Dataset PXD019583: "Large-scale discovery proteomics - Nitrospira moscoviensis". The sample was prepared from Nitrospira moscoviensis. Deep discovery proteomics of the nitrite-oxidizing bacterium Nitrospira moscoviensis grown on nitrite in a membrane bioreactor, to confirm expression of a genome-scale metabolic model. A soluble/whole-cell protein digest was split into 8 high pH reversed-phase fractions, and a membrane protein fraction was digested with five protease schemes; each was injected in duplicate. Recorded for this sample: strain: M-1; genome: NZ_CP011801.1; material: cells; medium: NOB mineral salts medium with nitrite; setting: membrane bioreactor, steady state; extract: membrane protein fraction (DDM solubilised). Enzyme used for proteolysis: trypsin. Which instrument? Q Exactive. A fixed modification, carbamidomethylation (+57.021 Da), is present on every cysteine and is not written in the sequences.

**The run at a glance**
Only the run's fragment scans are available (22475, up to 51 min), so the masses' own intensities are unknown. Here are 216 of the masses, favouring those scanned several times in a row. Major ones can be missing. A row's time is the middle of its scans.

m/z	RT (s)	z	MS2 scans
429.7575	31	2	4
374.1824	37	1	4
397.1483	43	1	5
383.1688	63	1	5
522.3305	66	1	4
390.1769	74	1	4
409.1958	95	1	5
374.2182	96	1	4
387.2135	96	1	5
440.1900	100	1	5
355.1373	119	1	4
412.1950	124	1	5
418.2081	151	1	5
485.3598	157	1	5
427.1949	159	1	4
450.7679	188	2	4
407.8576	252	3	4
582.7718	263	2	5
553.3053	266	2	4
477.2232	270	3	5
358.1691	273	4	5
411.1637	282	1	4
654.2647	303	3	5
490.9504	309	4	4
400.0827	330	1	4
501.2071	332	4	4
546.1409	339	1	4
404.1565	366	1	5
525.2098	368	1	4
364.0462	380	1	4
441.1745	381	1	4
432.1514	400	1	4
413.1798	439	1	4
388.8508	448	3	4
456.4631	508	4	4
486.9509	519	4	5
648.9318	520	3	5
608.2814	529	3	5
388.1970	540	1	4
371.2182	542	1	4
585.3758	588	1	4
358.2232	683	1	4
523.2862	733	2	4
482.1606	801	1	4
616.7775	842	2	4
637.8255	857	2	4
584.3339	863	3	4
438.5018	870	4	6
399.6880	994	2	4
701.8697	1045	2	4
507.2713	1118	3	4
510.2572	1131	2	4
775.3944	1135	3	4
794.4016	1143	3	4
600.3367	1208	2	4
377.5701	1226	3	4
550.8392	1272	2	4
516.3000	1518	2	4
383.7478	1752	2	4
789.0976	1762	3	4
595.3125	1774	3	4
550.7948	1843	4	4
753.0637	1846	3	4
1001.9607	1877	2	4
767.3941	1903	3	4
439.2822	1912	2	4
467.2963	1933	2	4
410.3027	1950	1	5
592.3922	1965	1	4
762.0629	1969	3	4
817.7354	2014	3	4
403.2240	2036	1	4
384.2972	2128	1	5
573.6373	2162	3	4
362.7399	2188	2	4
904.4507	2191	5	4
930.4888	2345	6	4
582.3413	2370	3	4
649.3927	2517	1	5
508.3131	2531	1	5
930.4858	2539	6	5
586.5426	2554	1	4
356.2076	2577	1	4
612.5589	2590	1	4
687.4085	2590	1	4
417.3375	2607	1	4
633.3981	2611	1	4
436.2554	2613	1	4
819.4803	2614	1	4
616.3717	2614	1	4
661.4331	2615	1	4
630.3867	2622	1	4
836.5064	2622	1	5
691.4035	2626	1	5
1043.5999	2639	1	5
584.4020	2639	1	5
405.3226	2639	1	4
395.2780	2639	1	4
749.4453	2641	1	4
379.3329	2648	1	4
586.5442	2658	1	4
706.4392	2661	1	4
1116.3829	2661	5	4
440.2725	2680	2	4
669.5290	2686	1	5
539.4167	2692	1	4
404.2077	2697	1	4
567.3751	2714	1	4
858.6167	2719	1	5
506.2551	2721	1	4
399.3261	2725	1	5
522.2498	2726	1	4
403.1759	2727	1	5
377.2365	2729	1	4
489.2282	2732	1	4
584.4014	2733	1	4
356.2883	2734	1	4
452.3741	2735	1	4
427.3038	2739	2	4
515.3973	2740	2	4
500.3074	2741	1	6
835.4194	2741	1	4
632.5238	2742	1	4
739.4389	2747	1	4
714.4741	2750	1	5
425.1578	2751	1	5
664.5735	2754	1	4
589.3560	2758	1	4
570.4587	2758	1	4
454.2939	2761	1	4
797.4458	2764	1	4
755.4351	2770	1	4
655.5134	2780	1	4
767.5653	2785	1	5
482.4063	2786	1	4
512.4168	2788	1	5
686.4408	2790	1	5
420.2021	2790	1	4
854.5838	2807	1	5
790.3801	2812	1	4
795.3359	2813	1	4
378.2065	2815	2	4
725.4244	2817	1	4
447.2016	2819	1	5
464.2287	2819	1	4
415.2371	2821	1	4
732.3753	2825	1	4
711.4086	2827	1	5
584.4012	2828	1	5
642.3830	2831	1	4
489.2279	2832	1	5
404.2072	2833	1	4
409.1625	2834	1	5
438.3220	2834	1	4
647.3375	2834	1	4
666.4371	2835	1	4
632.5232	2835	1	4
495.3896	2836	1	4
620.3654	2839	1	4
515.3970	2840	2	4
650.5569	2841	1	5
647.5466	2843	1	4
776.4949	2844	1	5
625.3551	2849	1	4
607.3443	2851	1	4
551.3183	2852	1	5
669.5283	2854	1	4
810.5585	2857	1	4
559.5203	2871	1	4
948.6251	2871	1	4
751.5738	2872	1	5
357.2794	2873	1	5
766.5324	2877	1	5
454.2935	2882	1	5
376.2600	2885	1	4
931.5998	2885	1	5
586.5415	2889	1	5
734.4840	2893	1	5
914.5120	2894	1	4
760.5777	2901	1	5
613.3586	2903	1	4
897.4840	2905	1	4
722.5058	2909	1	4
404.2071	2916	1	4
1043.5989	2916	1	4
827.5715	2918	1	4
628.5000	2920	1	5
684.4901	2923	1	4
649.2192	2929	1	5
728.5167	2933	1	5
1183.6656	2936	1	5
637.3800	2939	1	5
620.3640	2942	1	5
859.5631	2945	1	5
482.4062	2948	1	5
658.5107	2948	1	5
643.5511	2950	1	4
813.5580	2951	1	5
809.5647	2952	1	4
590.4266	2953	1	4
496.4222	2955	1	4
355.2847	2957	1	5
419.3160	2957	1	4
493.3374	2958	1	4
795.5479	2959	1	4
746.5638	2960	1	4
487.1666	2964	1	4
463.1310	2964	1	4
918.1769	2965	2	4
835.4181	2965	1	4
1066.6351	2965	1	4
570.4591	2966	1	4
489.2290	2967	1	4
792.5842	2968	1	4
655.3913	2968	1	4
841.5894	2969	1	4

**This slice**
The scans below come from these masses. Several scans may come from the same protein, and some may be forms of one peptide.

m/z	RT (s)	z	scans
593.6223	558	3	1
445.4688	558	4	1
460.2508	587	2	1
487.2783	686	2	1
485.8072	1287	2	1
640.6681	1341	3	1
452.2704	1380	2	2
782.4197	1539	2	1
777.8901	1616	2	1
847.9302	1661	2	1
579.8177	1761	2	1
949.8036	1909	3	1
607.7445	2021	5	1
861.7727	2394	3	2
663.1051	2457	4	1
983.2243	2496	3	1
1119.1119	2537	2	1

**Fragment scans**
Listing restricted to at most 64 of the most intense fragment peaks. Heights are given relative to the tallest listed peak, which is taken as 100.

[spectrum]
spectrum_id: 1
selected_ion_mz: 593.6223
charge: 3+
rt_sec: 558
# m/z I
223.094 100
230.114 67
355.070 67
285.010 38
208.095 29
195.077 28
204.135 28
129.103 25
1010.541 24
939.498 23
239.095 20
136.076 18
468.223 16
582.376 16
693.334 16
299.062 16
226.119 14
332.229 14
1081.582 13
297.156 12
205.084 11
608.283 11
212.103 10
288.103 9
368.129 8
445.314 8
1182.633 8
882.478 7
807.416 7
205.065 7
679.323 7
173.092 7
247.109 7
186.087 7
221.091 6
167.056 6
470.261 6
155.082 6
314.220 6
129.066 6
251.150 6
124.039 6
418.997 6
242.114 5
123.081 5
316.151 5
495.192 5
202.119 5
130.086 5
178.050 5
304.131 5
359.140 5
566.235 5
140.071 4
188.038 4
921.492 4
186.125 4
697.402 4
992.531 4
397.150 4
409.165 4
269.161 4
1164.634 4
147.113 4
Peak assignments: 147.113 -> y1+; 204.135 -> y2+; 332.229 -> y3+; 445.314 -> y4+; 582.376 -> y5+; 697.402 -> y6+; 882.478 -> y8+; 939.498 -> y9+; 470.261 -> y9++; 1010.541 -> y10+; 1081.582 -> y11+; 1182.633 -> y12+; 230.114 -> b2+; 129.103 -> y1-H2O+; 130.086 -> y1-NH3+; 186.125 -> y2-H2O+; 314.220 -> y3-H2O+; 921.492 -> y9-H2O+; 992.531 -> y10-H2O+; 212.103 -> b2-H2O+; 202.119 -> a2+; 186.087 -> int. AGG; 368.129 -> int. YGM(ox); 136.076 -> immonium Y
Best hit: TQYGM(ox)TAAGGQDHLKGK (almost certain, 99%)
From: Serine-glyoxylate transaminase (sgaA, A0A0K2GGS4)

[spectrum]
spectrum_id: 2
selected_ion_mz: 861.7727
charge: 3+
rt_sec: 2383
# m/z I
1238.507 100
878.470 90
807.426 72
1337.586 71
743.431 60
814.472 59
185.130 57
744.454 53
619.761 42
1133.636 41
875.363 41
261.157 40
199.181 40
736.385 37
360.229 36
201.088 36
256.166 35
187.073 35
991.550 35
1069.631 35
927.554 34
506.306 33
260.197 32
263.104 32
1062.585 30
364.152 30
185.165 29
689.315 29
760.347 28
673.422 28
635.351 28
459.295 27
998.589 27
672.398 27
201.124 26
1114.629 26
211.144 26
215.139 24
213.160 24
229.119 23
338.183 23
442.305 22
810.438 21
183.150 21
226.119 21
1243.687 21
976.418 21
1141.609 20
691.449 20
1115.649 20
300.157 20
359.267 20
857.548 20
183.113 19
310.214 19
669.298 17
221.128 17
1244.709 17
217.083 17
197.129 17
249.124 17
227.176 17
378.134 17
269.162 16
Peak assignments: 260.197 -> y2+; 359.267 -> y3+; 506.306 -> y4+; 635.351 -> y5+; 736.385 -> y6+; 807.426 -> y7+; 878.470 -> y8+; 991.550 -> y9+; 1062.585 -> y10+; 1133.636 -> y11+; 201.124 -> b2+; 338.183 -> b3+; 689.315 -> b6+; 760.347 -> b7+; 875.363 -> b8+; 976.418 -> b9+; 1238.507 -> b11+; 619.761 -> b11++; 1337.586 -> b12+; 669.298 -> b12++; 442.305 -> y4-CH4SO+; 672.398 -> y6-CH4SO+; 743.431 -> y7-CH4SO+; 814.472 -> y8-CH4SO+; 927.554 -> y9-CH4SO+; 998.589 -> y10-CH4SO+; 1069.631 -> y11-CH4SO+; 183.113 -> b2-H2O+; 185.130 -> int. IA; 185.165 -> int. VI-CO; 187.073 -> int. AD; 213.160 -> int. VI; 217.083 -> int. DT; 221.128 -> int. TF-CO; 249.124 -> int. TF; 256.166 -> int. IAA; 263.104 -> int. FD; 364.152 -> int. DTF; 378.134 -> int. TEM(ox)
Best hit: LSHMGYADTFDVIAALAATEM(ox)VLK (almost certain, 99%)
From: Serine-glyoxylate transaminase (sgaA, A0A0K2GGS4)

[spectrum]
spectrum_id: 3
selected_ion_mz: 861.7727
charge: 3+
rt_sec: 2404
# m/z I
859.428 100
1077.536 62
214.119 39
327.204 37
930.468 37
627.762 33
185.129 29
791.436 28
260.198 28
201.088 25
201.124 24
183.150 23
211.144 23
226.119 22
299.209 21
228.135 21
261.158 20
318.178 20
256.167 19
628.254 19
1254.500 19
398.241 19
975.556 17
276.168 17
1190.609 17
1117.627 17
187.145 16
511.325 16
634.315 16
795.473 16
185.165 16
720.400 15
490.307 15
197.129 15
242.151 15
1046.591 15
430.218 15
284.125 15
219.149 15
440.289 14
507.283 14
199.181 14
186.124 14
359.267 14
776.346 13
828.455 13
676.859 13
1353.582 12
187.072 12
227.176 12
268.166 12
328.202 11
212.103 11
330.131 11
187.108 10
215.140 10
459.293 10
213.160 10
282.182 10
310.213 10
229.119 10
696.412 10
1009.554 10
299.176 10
Same precursor as scan 2 and at about the same time. A modification may sit on another residue here, which would move the fragments between the two sites. The peaks in common include scan 2's b2+, y2+ and y3+.
Peak assignments: 260.198 -> y2+; 359.267 -> y3+; 490.307 -> y4+; 720.400 -> y6+; 791.436 -> y7+; 975.556 -> y9+; 1046.591 -> y10+; 1117.627 -> y11+; 201.124 -> b2+; 776.346 -> b7+; 1254.500 -> b11+; 627.762 -> b11++; 1353.582 -> b12+; 256.167 -> int. IAA; 327.204 -> int. AALA
Best hit: LSHM(ox)GYADTFDVIAALAATEMVLK (almost certain, 99%)
From: Serine-glyoxylate transaminase (sgaA, A0A0K2GGS4)

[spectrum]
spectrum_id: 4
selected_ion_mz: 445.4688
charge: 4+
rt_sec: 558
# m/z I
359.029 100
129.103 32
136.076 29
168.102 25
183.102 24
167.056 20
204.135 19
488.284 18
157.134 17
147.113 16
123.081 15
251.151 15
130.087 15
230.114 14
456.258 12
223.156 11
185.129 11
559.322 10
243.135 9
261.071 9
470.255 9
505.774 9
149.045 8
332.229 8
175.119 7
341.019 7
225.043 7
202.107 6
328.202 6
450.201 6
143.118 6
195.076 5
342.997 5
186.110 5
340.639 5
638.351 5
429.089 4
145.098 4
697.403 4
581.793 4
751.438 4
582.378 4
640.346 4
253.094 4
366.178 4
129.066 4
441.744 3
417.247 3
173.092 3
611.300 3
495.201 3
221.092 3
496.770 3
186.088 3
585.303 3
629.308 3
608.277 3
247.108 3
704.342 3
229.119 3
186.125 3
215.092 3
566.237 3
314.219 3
Same neutral mass as scan 1, at another charge and at about the same time. Shared peaks include that scan's b2+, y1+, y2+, y3+, y5+, y6+ and y9++.
Peak assignments: 147.113 -> y1+; 204.135 -> y2+; 332.229 -> y3+; 582.378 -> y5+; 697.403 -> y6+; 441.744 -> y8++; 470.255 -> y9++; 505.774 -> y10++; 230.114 -> b2+; 450.201 -> b4+; 129.103 -> y1-H2O+; 130.087 -> y1-NH3+; 186.125 -> y2-H2O+; 314.219 -> y3-H2O+; 496.770 -> y10-H2O++; 186.088 -> int. AGG; 366.178 -> int. DHL; 136.076 -> immonium Y
Best hit: TQYGM(ox)TAAGGQDHLKGK (almost certain, 99%)
From: Serine-glyoxylate transaminase (sgaA, A0A0K2GGS4)

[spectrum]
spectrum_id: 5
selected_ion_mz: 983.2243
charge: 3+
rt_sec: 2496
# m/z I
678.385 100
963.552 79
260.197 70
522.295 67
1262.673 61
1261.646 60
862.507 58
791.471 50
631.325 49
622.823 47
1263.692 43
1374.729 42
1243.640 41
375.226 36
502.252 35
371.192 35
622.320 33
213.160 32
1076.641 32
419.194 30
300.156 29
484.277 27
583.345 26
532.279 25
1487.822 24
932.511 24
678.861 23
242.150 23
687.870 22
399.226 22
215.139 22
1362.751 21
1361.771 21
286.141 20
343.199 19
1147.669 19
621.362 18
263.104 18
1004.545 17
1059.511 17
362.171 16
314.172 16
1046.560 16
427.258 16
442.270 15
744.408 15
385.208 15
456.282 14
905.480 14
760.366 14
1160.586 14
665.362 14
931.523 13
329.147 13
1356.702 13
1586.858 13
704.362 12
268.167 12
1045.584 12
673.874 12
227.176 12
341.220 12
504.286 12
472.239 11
Peak assignments: 260.197 -> y2+; 375.226 -> y3+; 522.295 -> y4+; 621.362 -> y5+; 678.385 -> y6+; 791.471 -> y7+; 862.507 -> y8+; 963.552 -> y9+; 1076.641 -> y10+; 1147.669 -> y11+; 1361.771 -> y13+; 242.150 -> b3+; 371.192 -> b4+; 484.277 -> b5+; 583.345 -> b6+; 931.523 -> b9+; 1046.560 -> b10+; 1160.586 -> b11+; 1261.646 -> b12+; 631.325 -> b12++; 1374.729 -> b13+; 687.870 -> b13++; 1487.822 -> b14+; 744.408 -> b14++; 1586.858 -> b15+; 504.286 -> y4-H2O+; 1243.640 -> b12-H2O+; 622.320 -> b12-H2O++; 622.823 -> b12-NH3++; 1356.702 -> b13-H2O+; 678.861 -> b13-H2O++; 343.199 -> a4+; 456.282 -> a5+; 213.160 -> int. IV; 215.139 -> int. TI; 227.176 -> int. IL; 263.104 -> int. FD; 286.141 -> int. VDA; 300.156 -> int. LGE; 314.172 -> int. VVD; 341.220 -> int. ALGV; 362.171 -> int. VFD; 385.208 -> int. VVDA; 399.226 -> int. GEIV; 419.194 -> int. GVFD; 427.258 -> int. LVVD; 442.270 -> int. NTIL
Best hit: ALGEIVKGYDNTILVVDAITALGVFDIK (almost certain, 99%)
From: Serine-glyoxylate transaminase (sgaA, A0A0K2GGS4)

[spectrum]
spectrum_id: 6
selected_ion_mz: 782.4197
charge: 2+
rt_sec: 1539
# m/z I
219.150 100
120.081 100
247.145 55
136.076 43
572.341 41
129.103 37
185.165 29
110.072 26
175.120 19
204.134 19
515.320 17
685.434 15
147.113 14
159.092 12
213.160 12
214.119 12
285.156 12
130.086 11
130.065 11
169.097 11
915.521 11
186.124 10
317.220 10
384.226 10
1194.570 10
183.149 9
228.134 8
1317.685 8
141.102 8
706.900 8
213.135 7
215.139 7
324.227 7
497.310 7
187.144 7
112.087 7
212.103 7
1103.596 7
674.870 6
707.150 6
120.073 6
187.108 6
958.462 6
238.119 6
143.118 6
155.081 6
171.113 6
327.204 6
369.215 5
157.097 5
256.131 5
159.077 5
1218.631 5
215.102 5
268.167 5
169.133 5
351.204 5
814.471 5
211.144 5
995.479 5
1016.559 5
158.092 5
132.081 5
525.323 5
Peak assignments: 147.113 -> y1+; 204.134 -> y2+; 317.220 -> y3+; 515.320 -> y5+; 572.341 -> y6+; 685.434 -> y7+; 814.471 -> y8+; 915.521 -> y9+; 1016.559 -> y10+; 1103.596 -> y11+; 1218.631 -> y12+; 1317.685 -> y13+; 247.145 -> b2+; 129.103 -> y1-H2O+; 130.086 -> y1-NH3+; 186.124 -> y2-H2O+; 187.108 -> y2-NH3+; 497.310 -> y5-H2O+; 219.150 -> a2+; 143.118 -> int. IG-CO; 155.081 -> int. GP; 171.113 -> int. IG; 187.144 -> int. TI-CO; 215.102 -> int. VD; 215.139 -> int. TI; 238.119 -> int. GPT-H2O; 256.131 -> int. GPT; 268.167 -> int. IGP; 369.215 -> int. IGPT; 120.081 -> immonium F
Best hit: FVVDSTTEIGPTIGK (almost certain, 99%)
From: Protein-export membrane protein SecF (secF, A0A0K2GGR1)

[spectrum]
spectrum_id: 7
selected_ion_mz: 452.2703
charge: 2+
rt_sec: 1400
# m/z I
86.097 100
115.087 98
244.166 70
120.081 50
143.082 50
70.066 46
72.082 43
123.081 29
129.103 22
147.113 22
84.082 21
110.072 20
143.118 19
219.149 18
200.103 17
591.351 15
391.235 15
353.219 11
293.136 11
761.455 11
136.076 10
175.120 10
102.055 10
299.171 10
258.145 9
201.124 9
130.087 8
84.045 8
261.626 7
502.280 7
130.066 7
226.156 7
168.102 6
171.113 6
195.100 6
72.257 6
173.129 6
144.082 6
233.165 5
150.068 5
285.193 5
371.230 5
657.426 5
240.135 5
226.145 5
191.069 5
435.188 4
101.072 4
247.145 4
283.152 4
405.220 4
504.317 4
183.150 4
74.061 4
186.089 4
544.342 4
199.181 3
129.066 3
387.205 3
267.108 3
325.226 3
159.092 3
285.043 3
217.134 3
Peak assignments: 147.113 -> y1+; 244.166 -> y2+; 391.235 -> y3+; 504.317 -> y4+; 591.351 -> y5+; 761.455 -> y7+; 143.082 -> b2+; 200.103 -> b3+; 129.103 -> y1-H2O+; 130.087 -> y1-NH3+; 226.156 -> y2-H2O+; 115.087 -> a2+; 101.072 -> int. AG-CO; 129.066 -> int. AG; 143.118 -> int. GL-CO; 171.113 -> int. GL; 173.129 -> int. LS-CO; 201.124 -> int. LS; 240.135 -> int. GLS-H2O; 258.145 -> int. GLS; 371.230 -> int. GLSL; 70.066 -> immonium P; 84.082 -> immonium K-NH3; 86.097 -> immonium L/I; 120.081 -> immonium F
Best hit: AAGLSLFPK (almost certain, 99%)
From: Serine-glyoxylate transaminase (sgaA, A0A0K2GGS4)

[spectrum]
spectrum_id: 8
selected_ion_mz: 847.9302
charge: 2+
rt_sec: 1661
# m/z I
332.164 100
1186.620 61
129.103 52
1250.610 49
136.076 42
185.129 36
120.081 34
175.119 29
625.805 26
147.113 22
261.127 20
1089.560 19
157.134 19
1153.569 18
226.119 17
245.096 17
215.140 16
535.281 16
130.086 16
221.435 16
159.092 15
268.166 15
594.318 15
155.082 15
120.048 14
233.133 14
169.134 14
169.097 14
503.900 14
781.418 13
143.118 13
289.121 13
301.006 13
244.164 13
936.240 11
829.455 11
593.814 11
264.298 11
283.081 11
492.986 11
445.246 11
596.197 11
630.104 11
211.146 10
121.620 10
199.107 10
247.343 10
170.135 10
Peak assignments: 147.113 -> y1+; 535.281 -> y5+; 781.418 -> y7+; 1153.569 -> y11+; 1250.610 -> y12+; 625.805 -> y12++; 185.129 -> b2+; 332.164 -> b3+; 445.246 -> b4+; 129.103 -> y1-H2O+; 130.086 -> y1-NH3+; 1089.560 -> y11-CH4SO+; 268.166 -> b3-CH4SO+; 157.134 -> a2+; 120.081 -> immonium F
Best hit: ALM(ox)LPPGM(ox)AFVSVSDK (highly likely, 90%)
From: Serine-glyoxylate transaminase (sgaA, A0A0K2GGS4)

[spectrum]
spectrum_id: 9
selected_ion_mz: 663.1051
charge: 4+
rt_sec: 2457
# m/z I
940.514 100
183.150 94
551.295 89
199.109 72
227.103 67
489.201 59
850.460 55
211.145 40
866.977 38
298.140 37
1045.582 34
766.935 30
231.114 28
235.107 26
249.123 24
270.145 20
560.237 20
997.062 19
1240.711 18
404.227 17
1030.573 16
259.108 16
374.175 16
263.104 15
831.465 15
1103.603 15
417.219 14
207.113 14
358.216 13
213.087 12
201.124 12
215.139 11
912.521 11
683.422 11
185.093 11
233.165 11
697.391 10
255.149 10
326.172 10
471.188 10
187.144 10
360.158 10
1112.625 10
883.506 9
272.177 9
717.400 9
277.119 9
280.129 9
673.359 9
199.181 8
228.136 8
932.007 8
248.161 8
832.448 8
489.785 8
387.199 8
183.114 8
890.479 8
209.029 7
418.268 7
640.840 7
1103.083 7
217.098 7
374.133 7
Peak assignments: 404.227 -> y3+; 551.295 -> y4+; 850.460 -> y6+; 489.785 -> y7++; 717.400 -> y11++; 766.935 -> y12++; 831.465 -> y13++; 866.977 -> y14++; 940.514 -> y15++; 997.062 -> y16++; 1045.582 -> y17++; 697.391 -> y17+++; 298.140 -> b3+; 560.237 -> b5+; 387.199 -> y3-NH3+; 832.448 -> y6-H2O+; 417.219 -> y6-NH3++; 932.007 -> y15-NH3++; 280.129 -> b3-H2O+; 270.145 -> a3+; 183.150 -> int. PI-CO; 185.093 -> int. DP-CO; 199.109 -> int. PE-CO; 211.145 -> int. PI; 213.087 -> int. DP; 227.103 -> int. PE; 235.107 -> int. FD-CO; 249.123 -> int. EF-CO; 259.108 -> int. EF-H2O; 263.104 -> int. FD; 277.119 -> int. EF; 326.172 -> int. DPI; 358.216 -> int. PIF; 360.158 -> int. FDP; 374.175 -> int. PEF; 489.201 -> int. PEFD
Best hit: APEFDPIFAEVREGLKWLFQTR (almost certain, 99%)
From: Serine-glyoxylate transaminase (sgaA, A0A0K2GGS4)

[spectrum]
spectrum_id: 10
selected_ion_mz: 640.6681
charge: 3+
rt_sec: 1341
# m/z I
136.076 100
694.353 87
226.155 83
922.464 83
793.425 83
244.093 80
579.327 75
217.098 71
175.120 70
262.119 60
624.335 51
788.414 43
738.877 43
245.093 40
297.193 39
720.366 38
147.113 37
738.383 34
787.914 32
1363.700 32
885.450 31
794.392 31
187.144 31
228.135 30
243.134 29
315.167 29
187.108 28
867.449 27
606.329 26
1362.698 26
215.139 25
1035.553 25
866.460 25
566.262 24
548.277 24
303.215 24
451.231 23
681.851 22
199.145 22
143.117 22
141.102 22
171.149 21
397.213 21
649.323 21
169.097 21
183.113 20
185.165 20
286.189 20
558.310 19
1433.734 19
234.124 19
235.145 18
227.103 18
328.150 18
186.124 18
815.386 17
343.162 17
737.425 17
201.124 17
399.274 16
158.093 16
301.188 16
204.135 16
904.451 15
Peak assignments: 147.113 -> y1+; 303.215 -> y2+; 579.327 -> y4+; 694.353 -> y5+; 793.425 -> y6+; 397.213 -> y6++; 922.464 -> y7+; 1035.553 -> y8+; 1362.698 -> y11+; 681.851 -> y11++; 1433.734 -> y12+; 262.119 -> b2+; 558.310 -> b5+; 885.450 -> b8+; 286.189 -> y2-NH3+; 904.451 -> y7-H2O+; 245.093 -> b2-NH3+; 234.124 -> a2+; 297.193 -> int. PKA; 328.150 -> int. PET; 624.335 -> int. PKAPET; 1363.700 -> y11+ isotope
Best hit: FNPKAPETIEVDFERK (almost certain, 99%)
From: Plastocyanin-like domain-containing protein (NITMOv2_3660, A0A0K2GHG0)

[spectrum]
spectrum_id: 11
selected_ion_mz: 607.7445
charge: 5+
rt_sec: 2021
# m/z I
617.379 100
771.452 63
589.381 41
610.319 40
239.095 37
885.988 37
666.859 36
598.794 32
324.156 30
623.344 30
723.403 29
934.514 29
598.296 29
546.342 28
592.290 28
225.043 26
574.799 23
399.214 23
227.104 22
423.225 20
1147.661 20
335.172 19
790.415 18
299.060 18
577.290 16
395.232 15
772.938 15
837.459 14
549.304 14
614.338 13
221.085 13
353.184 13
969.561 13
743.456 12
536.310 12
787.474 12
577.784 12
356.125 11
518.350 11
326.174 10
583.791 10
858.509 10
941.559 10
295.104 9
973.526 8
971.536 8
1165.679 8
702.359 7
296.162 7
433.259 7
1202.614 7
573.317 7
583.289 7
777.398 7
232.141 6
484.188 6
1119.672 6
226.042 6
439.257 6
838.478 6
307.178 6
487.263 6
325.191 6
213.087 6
Peak assignments: 790.415 -> y6+; 574.799 -> y9++; 610.319 -> y10++; 666.859 -> y11++; 723.403 -> y12++; 772.938 -> y13++; 837.459 -> y14++; 885.988 -> y15++; 934.514 -> y16++; 623.344 -> y16+++; 433.259 -> b3+; 546.342 -> b4+; 617.379 -> b5+; 771.452 -> b7+; 969.561 -> b9+; 1165.679 -> b11+; 1202.614 -> y10-NH3+; 1147.661 -> b11-H2O+; 518.350 -> a4+; 589.381 -> a5+; 743.456 -> a7+; 941.559 -> a9+; 227.104 -> int. PE; 296.162 -> int. PTP; 324.156 -> int. PPE; 326.174 -> int. PEV; 353.184 -> int. PGPT; 395.232 -> int. PTPV; 423.225 -> int. VPPE; 439.257 -> int. PEVL; 536.310 -> int. PPEVL; 549.304 -> int. PGPTPV
Best hit: RYLLAPGPTPVPPEVLLAMARPMIHHR via the M+2 peak (almost certain, 99%)
From: Serine-glyoxylate transaminase (sgaA, A0A0K2GGS4)

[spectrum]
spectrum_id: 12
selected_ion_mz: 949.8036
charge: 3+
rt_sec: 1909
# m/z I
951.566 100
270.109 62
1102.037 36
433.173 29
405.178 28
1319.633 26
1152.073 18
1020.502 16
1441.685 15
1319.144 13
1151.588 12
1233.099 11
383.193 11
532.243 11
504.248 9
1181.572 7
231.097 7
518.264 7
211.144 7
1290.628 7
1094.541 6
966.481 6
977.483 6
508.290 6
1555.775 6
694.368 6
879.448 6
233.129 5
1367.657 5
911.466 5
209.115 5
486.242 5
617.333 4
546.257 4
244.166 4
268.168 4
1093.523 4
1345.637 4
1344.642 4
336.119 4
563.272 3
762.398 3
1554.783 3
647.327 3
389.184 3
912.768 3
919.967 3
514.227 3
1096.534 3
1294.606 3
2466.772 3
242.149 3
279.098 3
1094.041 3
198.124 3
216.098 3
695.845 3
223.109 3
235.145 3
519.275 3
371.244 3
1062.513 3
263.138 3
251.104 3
Peak assignments: 508.290 -> y4+; 694.368 -> y5+; 879.448 -> y7+; 966.481 -> y8+; 1094.541 -> y9+; 1181.572 -> y10+; 1344.642 -> y11+; 1441.685 -> y12+; 1554.783 -> y13+; 919.967 -> y15++; 1020.502 -> y17++; 1102.037 -> y18++; 1151.588 -> y19++; 1233.099 -> y20++; 1290.628 -> y21++; 1319.144 -> y22++; 1367.657 -> y23++; 211.144 -> b2+; 268.168 -> b3+; 383.193 -> b4+; 546.257 -> b5+; 647.327 -> b11++; 911.466 -> y15-NH3++; 1093.523 -> y18-NH3++; 518.264 -> a5+; 270.109 -> int. PGD; 336.119 -> int. GDY; 433.173 -> int. PGDY; 486.242 -> int. SNQR; 532.243 -> int. PGDYV; 1345.637 -> y11+ isotope; 1555.775 -> y13+ isotope
Best hit: LPGDYVYSNQRLPYSQSGQWGYLR (almost certain, 99%)
From: Plastocyanin-like domain-containing protein (NITMOv2_3660, A0A0K2GHG0)

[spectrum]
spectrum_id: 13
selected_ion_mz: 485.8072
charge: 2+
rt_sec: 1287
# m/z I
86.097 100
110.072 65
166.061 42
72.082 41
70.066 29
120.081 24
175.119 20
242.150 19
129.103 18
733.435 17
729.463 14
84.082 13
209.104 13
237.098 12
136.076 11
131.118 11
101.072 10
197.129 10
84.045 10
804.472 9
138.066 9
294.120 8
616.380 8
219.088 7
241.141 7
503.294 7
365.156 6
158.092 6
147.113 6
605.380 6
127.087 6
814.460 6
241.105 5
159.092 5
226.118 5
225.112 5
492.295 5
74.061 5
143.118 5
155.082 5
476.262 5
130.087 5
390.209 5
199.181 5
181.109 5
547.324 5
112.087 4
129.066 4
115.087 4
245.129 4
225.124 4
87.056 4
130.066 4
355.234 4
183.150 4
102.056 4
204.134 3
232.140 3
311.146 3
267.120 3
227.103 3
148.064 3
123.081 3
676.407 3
Peak assignments: 175.119 -> y1+; 390.209 -> y3+; 503.294 -> y4+; 616.380 -> y5+; 729.463 -> y6+; 242.150 -> b2+; 355.234 -> b3+; 158.092 -> y1-NH3+; 225.124 -> b2-NH3+; 84.045 -> immonium Q-NH3; 86.097 -> immonium L/I; 101.072 -> immonium Q; 112.087 -> immonium R-NH3
Best hit: LQLLLSQR (about even, 55%) / AAVILITGGR (about even, 45%)
From: Phage-related protein (NITMOv2_2030, A0A0K2GCY5), if the peptide is right

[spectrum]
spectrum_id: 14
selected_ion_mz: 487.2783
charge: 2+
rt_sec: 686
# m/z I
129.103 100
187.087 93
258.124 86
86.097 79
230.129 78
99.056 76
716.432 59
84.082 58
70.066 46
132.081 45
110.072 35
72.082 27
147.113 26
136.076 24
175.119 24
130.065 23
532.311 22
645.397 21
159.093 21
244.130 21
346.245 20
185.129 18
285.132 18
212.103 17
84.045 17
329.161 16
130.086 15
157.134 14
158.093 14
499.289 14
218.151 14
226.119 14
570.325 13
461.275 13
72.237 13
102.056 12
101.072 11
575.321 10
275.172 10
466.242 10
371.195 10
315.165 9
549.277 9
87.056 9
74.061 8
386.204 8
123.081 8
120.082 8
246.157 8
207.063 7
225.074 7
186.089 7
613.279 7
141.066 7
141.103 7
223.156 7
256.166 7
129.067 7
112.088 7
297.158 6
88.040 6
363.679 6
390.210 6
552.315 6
Peak assignments: 147.113 -> y1+; 218.151 -> y2+; 346.245 -> y3+; 461.275 -> y4+; 532.311 -> y5+; 645.397 -> y6+; 716.432 -> y7+; 258.124 -> b2+; 329.161 -> b3+; 129.103 -> y1-H2O+; 130.086 -> y1-NH3+; 230.129 -> a2+; 256.166 -> int. ALA; 315.165 -> int. ADK; 371.195 -> int. ALAD; 386.204 -> int. ADKA; 84.082 -> immonium K-NH3; 86.097 -> immonium L/I; 88.040 -> immonium D; 159.093 -> immonium W
Best hit: AWALADKAK (almost certain, 99%)
From: Serine-glyoxylate transaminase (sgaA, A0A0K2GGS4)

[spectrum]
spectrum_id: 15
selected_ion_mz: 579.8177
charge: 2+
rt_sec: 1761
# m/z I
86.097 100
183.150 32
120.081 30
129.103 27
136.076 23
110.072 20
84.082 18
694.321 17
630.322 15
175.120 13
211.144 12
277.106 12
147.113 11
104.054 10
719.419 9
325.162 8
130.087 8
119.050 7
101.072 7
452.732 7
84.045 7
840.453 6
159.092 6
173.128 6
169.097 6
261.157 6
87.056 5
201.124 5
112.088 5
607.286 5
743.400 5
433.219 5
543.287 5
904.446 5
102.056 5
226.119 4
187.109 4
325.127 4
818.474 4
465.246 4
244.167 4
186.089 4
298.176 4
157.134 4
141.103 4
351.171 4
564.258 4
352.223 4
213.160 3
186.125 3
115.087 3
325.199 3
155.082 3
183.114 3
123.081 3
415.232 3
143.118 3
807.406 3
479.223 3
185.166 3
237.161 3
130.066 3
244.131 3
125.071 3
Peak assignments: 147.113 -> y1+; 351.171 -> y3+; 479.223 -> y5+; 607.286 -> y7+; 694.321 -> y8+; 807.406 -> y9+; 904.446 -> y10+; 452.732 -> y10++; 352.223 -> b3+; 129.103 -> y1-H2O+; 130.087 -> y1-NH3+; 415.232 -> y5-CH4SO+; 543.287 -> y7-CH4SO+; 630.322 -> y8-CH4SO+; 743.400 -> y9-CH4SO+; 840.453 -> y10-CH4SO+; 237.161 -> b2-H2O+; 719.419 -> b8-H2O+; 186.089 -> int. GAG; 298.176 -> int. PLS; 84.082 -> immonium K-NH3; 86.097 -> immonium L/I; 104.054 -> immonium M
Best hit: (fo)-LLPLSGAGAGM(ox)K (highly likely, 90%)
From: Plastocyanin-like domain-containing protein (NITMOv2_3660, A0A0K2GHG0)

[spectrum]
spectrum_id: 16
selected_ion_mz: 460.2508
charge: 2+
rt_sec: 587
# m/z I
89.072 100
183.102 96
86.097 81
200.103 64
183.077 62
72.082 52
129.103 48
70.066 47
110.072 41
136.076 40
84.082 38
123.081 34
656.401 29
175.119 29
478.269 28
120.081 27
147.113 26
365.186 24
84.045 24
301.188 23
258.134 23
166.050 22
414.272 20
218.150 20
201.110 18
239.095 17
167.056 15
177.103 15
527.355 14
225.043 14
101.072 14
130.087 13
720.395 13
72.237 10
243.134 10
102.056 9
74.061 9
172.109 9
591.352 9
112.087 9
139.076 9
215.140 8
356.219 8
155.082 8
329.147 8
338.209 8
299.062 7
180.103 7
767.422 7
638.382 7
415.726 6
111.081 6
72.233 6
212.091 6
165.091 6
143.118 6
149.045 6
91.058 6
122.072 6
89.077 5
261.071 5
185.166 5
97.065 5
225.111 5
Peak assignments: 147.113 -> y1+; 218.150 -> y2+; 365.186 -> y3+; 478.269 -> y4+; 591.352 -> y5+; 720.395 -> y6+; 200.103 -> b2+; 329.147 -> b3+; 129.103 -> y1-H2O+; 130.087 -> y1-NH3+; 301.188 -> y3-CH4SO+; 414.272 -> y4-CH4SO+; 527.355 -> y5-CH4SO+; 656.401 -> y6-CH4SO+; 415.726 -> y7-H2O++; 183.077 -> b2-NH3+; 172.109 -> a2+; 338.209 -> int. EIL-H2O; 356.219 -> int. EIL; 84.045 -> immonium E-H2O; 84.082 -> immonium K-NH3; 86.097 -> immonium L/I; 101.072 -> immonium Q; 102.056 -> immonium E
Best hit: AQEILM(ox)AK (almost certain, 99%)
From: Serine-glyoxylate transaminase (sgaA, A0A0K2GGS4)

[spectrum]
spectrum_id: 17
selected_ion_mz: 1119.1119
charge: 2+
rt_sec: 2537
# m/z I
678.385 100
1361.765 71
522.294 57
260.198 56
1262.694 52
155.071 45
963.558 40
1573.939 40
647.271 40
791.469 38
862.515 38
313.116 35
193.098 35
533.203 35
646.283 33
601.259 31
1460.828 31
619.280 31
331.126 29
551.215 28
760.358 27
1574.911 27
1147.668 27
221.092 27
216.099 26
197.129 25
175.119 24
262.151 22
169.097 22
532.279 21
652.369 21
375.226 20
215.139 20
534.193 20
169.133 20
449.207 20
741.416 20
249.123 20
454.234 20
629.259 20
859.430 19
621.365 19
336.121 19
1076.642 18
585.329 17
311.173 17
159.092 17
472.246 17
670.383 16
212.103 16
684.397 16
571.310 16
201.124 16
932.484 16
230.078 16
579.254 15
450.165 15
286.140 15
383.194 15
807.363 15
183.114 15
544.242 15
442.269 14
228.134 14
Compared with scan 5, this peptide measures about 710.44 Da lighter. Shared peaks include scan 5's y5+, y6+, y7+, y8+, y9+, y10+, y11+ and y13+. Shifted by that mass: that scan's b10+ to 336.121 (b3+ here), b12+ to 551.215 (b5+ here).
Peak assignments: 260.198 -> y2+; 375.226 -> y3+; 522.294 -> y4+; 621.365 -> y5+; 678.385 -> y6+; 791.469 -> y7+; 862.515 -> y8+; 963.558 -> y9+; 1076.642 -> y10+; 1147.668 -> y11+; 1262.694 -> y12+; 1361.765 -> y13+; 1460.828 -> y14+; 1573.939 -> y15+; 221.092 -> b2+; 336.121 -> b3+; 450.165 -> b4+; 551.215 -> b5+; 533.203 -> b5-H2O+; 534.193 -> b5-NH3+; 646.283 -> b6-H2O+; 647.271 -> b6-NH3+; 760.358 -> b7-NH3+; 859.430 -> b8-NH3+; 193.098 -> a2+; 197.129 -> int. TI-H2O; 215.139 -> int. TI; 216.099 -> int. NT; 230.078 -> int. DN; 286.140 -> int. VDA; 313.116 -> int. DNT-H2O; 331.126 -> int. DNT; 442.269 -> int. NTIL
Best hit: GYDNTILVVDAITALGVFDIK (almost certain, 99%)
From: Serine-glyoxylate transaminase (sgaA, A0A0K2GGS4)

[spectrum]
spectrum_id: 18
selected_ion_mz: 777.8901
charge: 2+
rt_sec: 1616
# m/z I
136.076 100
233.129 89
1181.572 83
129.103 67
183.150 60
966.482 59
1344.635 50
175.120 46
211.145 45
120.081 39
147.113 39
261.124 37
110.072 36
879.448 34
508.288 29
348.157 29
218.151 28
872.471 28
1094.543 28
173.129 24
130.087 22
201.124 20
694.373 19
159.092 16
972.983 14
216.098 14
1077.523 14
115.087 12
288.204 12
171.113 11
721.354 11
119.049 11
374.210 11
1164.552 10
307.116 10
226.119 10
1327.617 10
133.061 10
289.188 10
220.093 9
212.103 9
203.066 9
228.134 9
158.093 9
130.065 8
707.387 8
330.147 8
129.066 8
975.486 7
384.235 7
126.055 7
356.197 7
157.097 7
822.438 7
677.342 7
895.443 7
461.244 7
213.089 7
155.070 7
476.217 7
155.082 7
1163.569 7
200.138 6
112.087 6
Compared with scan 12, this peptide measures about 1292.62 Da lighter. The peaks in common include that scan's b2+, y4+, y5+, y7+, y8+, y9+, y10+ and y11+. Moved by the same mass, divided by the ion's charge: that scan's y23++ to 721.354 (y12++ here).
Peak assignments: 175.120 -> y1+; 288.204 -> y2+; 508.288 -> y4+; 694.373 -> y5+; 822.438 -> y6+; 879.448 -> y7+; 966.482 -> y8+; 1094.543 -> y9+; 1181.572 -> y10+; 1344.635 -> y11+; 721.354 -> y12++; 211.145 -> b2+; 374.210 -> b3+; 461.244 -> b4+; 158.093 -> y1-NH3+; 677.342 -> y5-NH3+; 1077.523 -> y9-NH3+; 1163.569 -> y10-H2O+; 1164.552 -> y10-NH3+; 1327.617 -> y11-NH3+; 356.197 -> b3-H2O+; 183.150 -> a2+; 216.098 -> int. SQ; 233.129 -> int. PY-CO; 261.124 -> int. PY; 330.147 -> int. PYS-H2O; 348.157 -> int. PYS; 476.217 -> int. PYSQ; 112.087 -> immonium R-NH3; 136.076 -> immonium Y; 159.092 -> immonium W
Best hit: LPYSQSGQWGYLR (almost certain, 99%)
From: Plastocyanin-like domain-containing protein (NITMOv2_3660, A0A0K2GHG0)

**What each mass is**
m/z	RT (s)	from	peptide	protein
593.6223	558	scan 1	TQYGM(ox)TAAGGQDHLKGK	sgaA
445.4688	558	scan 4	TQYGM(ox)TAAGGQDHLKGK	sgaA
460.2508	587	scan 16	AQEILM(ox)AK	sgaA
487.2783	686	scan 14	AWALADKAK	sgaA
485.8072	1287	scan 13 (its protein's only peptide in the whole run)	LQLLLSQR (uncertain)	Phage-related protein (A0A0K2GCY5), if the peptide is right (rests on one peptide)
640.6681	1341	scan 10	FNPKAPETIEVDFERK	Plastocyanin-like domain-containing protein (A0A0K2GHG0)
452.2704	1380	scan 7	AAGLSLFPK	sgaA
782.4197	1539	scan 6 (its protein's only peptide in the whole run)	FVVDSTTEIGPTIGK	secF (rests on one peptide)
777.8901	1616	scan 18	LPYSQSGQWGYLR	Plastocyanin-like domain-containing protein (A0A0K2GHG0)
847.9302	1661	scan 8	ALM(ox)LPPGM(ox)AFVSVSDK	sgaA
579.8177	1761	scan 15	(fo)-LLPLSGAGAGM(ox)K	Plastocyanin-like domain-containing protein (A0A0K2GHG0)
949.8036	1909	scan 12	LPGDYVYSNQRLPYSQSGQWGYLR	Plastocyanin-like domain-containing protein (A0A0K2GHG0)
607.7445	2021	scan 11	RYLLAPGPTPVPPEVLLAMARPMIHHR via the M+2 peak	sgaA
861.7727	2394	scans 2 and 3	LSHMGYADTFDVIAALAATEM(ox)VLK	sgaA
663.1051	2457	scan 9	APEFDPIFAEVREGLKWLFQTR	sgaA
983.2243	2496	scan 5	ALGEIVKGYDNTILVVDAITALGVFDIK	sgaA
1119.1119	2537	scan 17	GYDNTILVVDAITALGVFDIK	sgaA

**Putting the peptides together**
- Scans 1, 2, 3, 4, 5, 7, 8, 9, 11, 14, 16 and 17: 10 peptides of Serine-glyoxylate transaminase (sgaA, A0A0K2GGS4). These scans cover residues 4-52, 149-176, 192-216, 280-288, 315-331, 335-358 and 373-380 of its 380 residues.
- Scans 10, 12, 15 and 18: 4 peptides of Plastocyanin-like domain-containing protein (NITMOv2_3660, A0A0K2GHG0). These scans cover residues 1242-1257, 1555-1578 and 1587-1598 of its 1614 residues.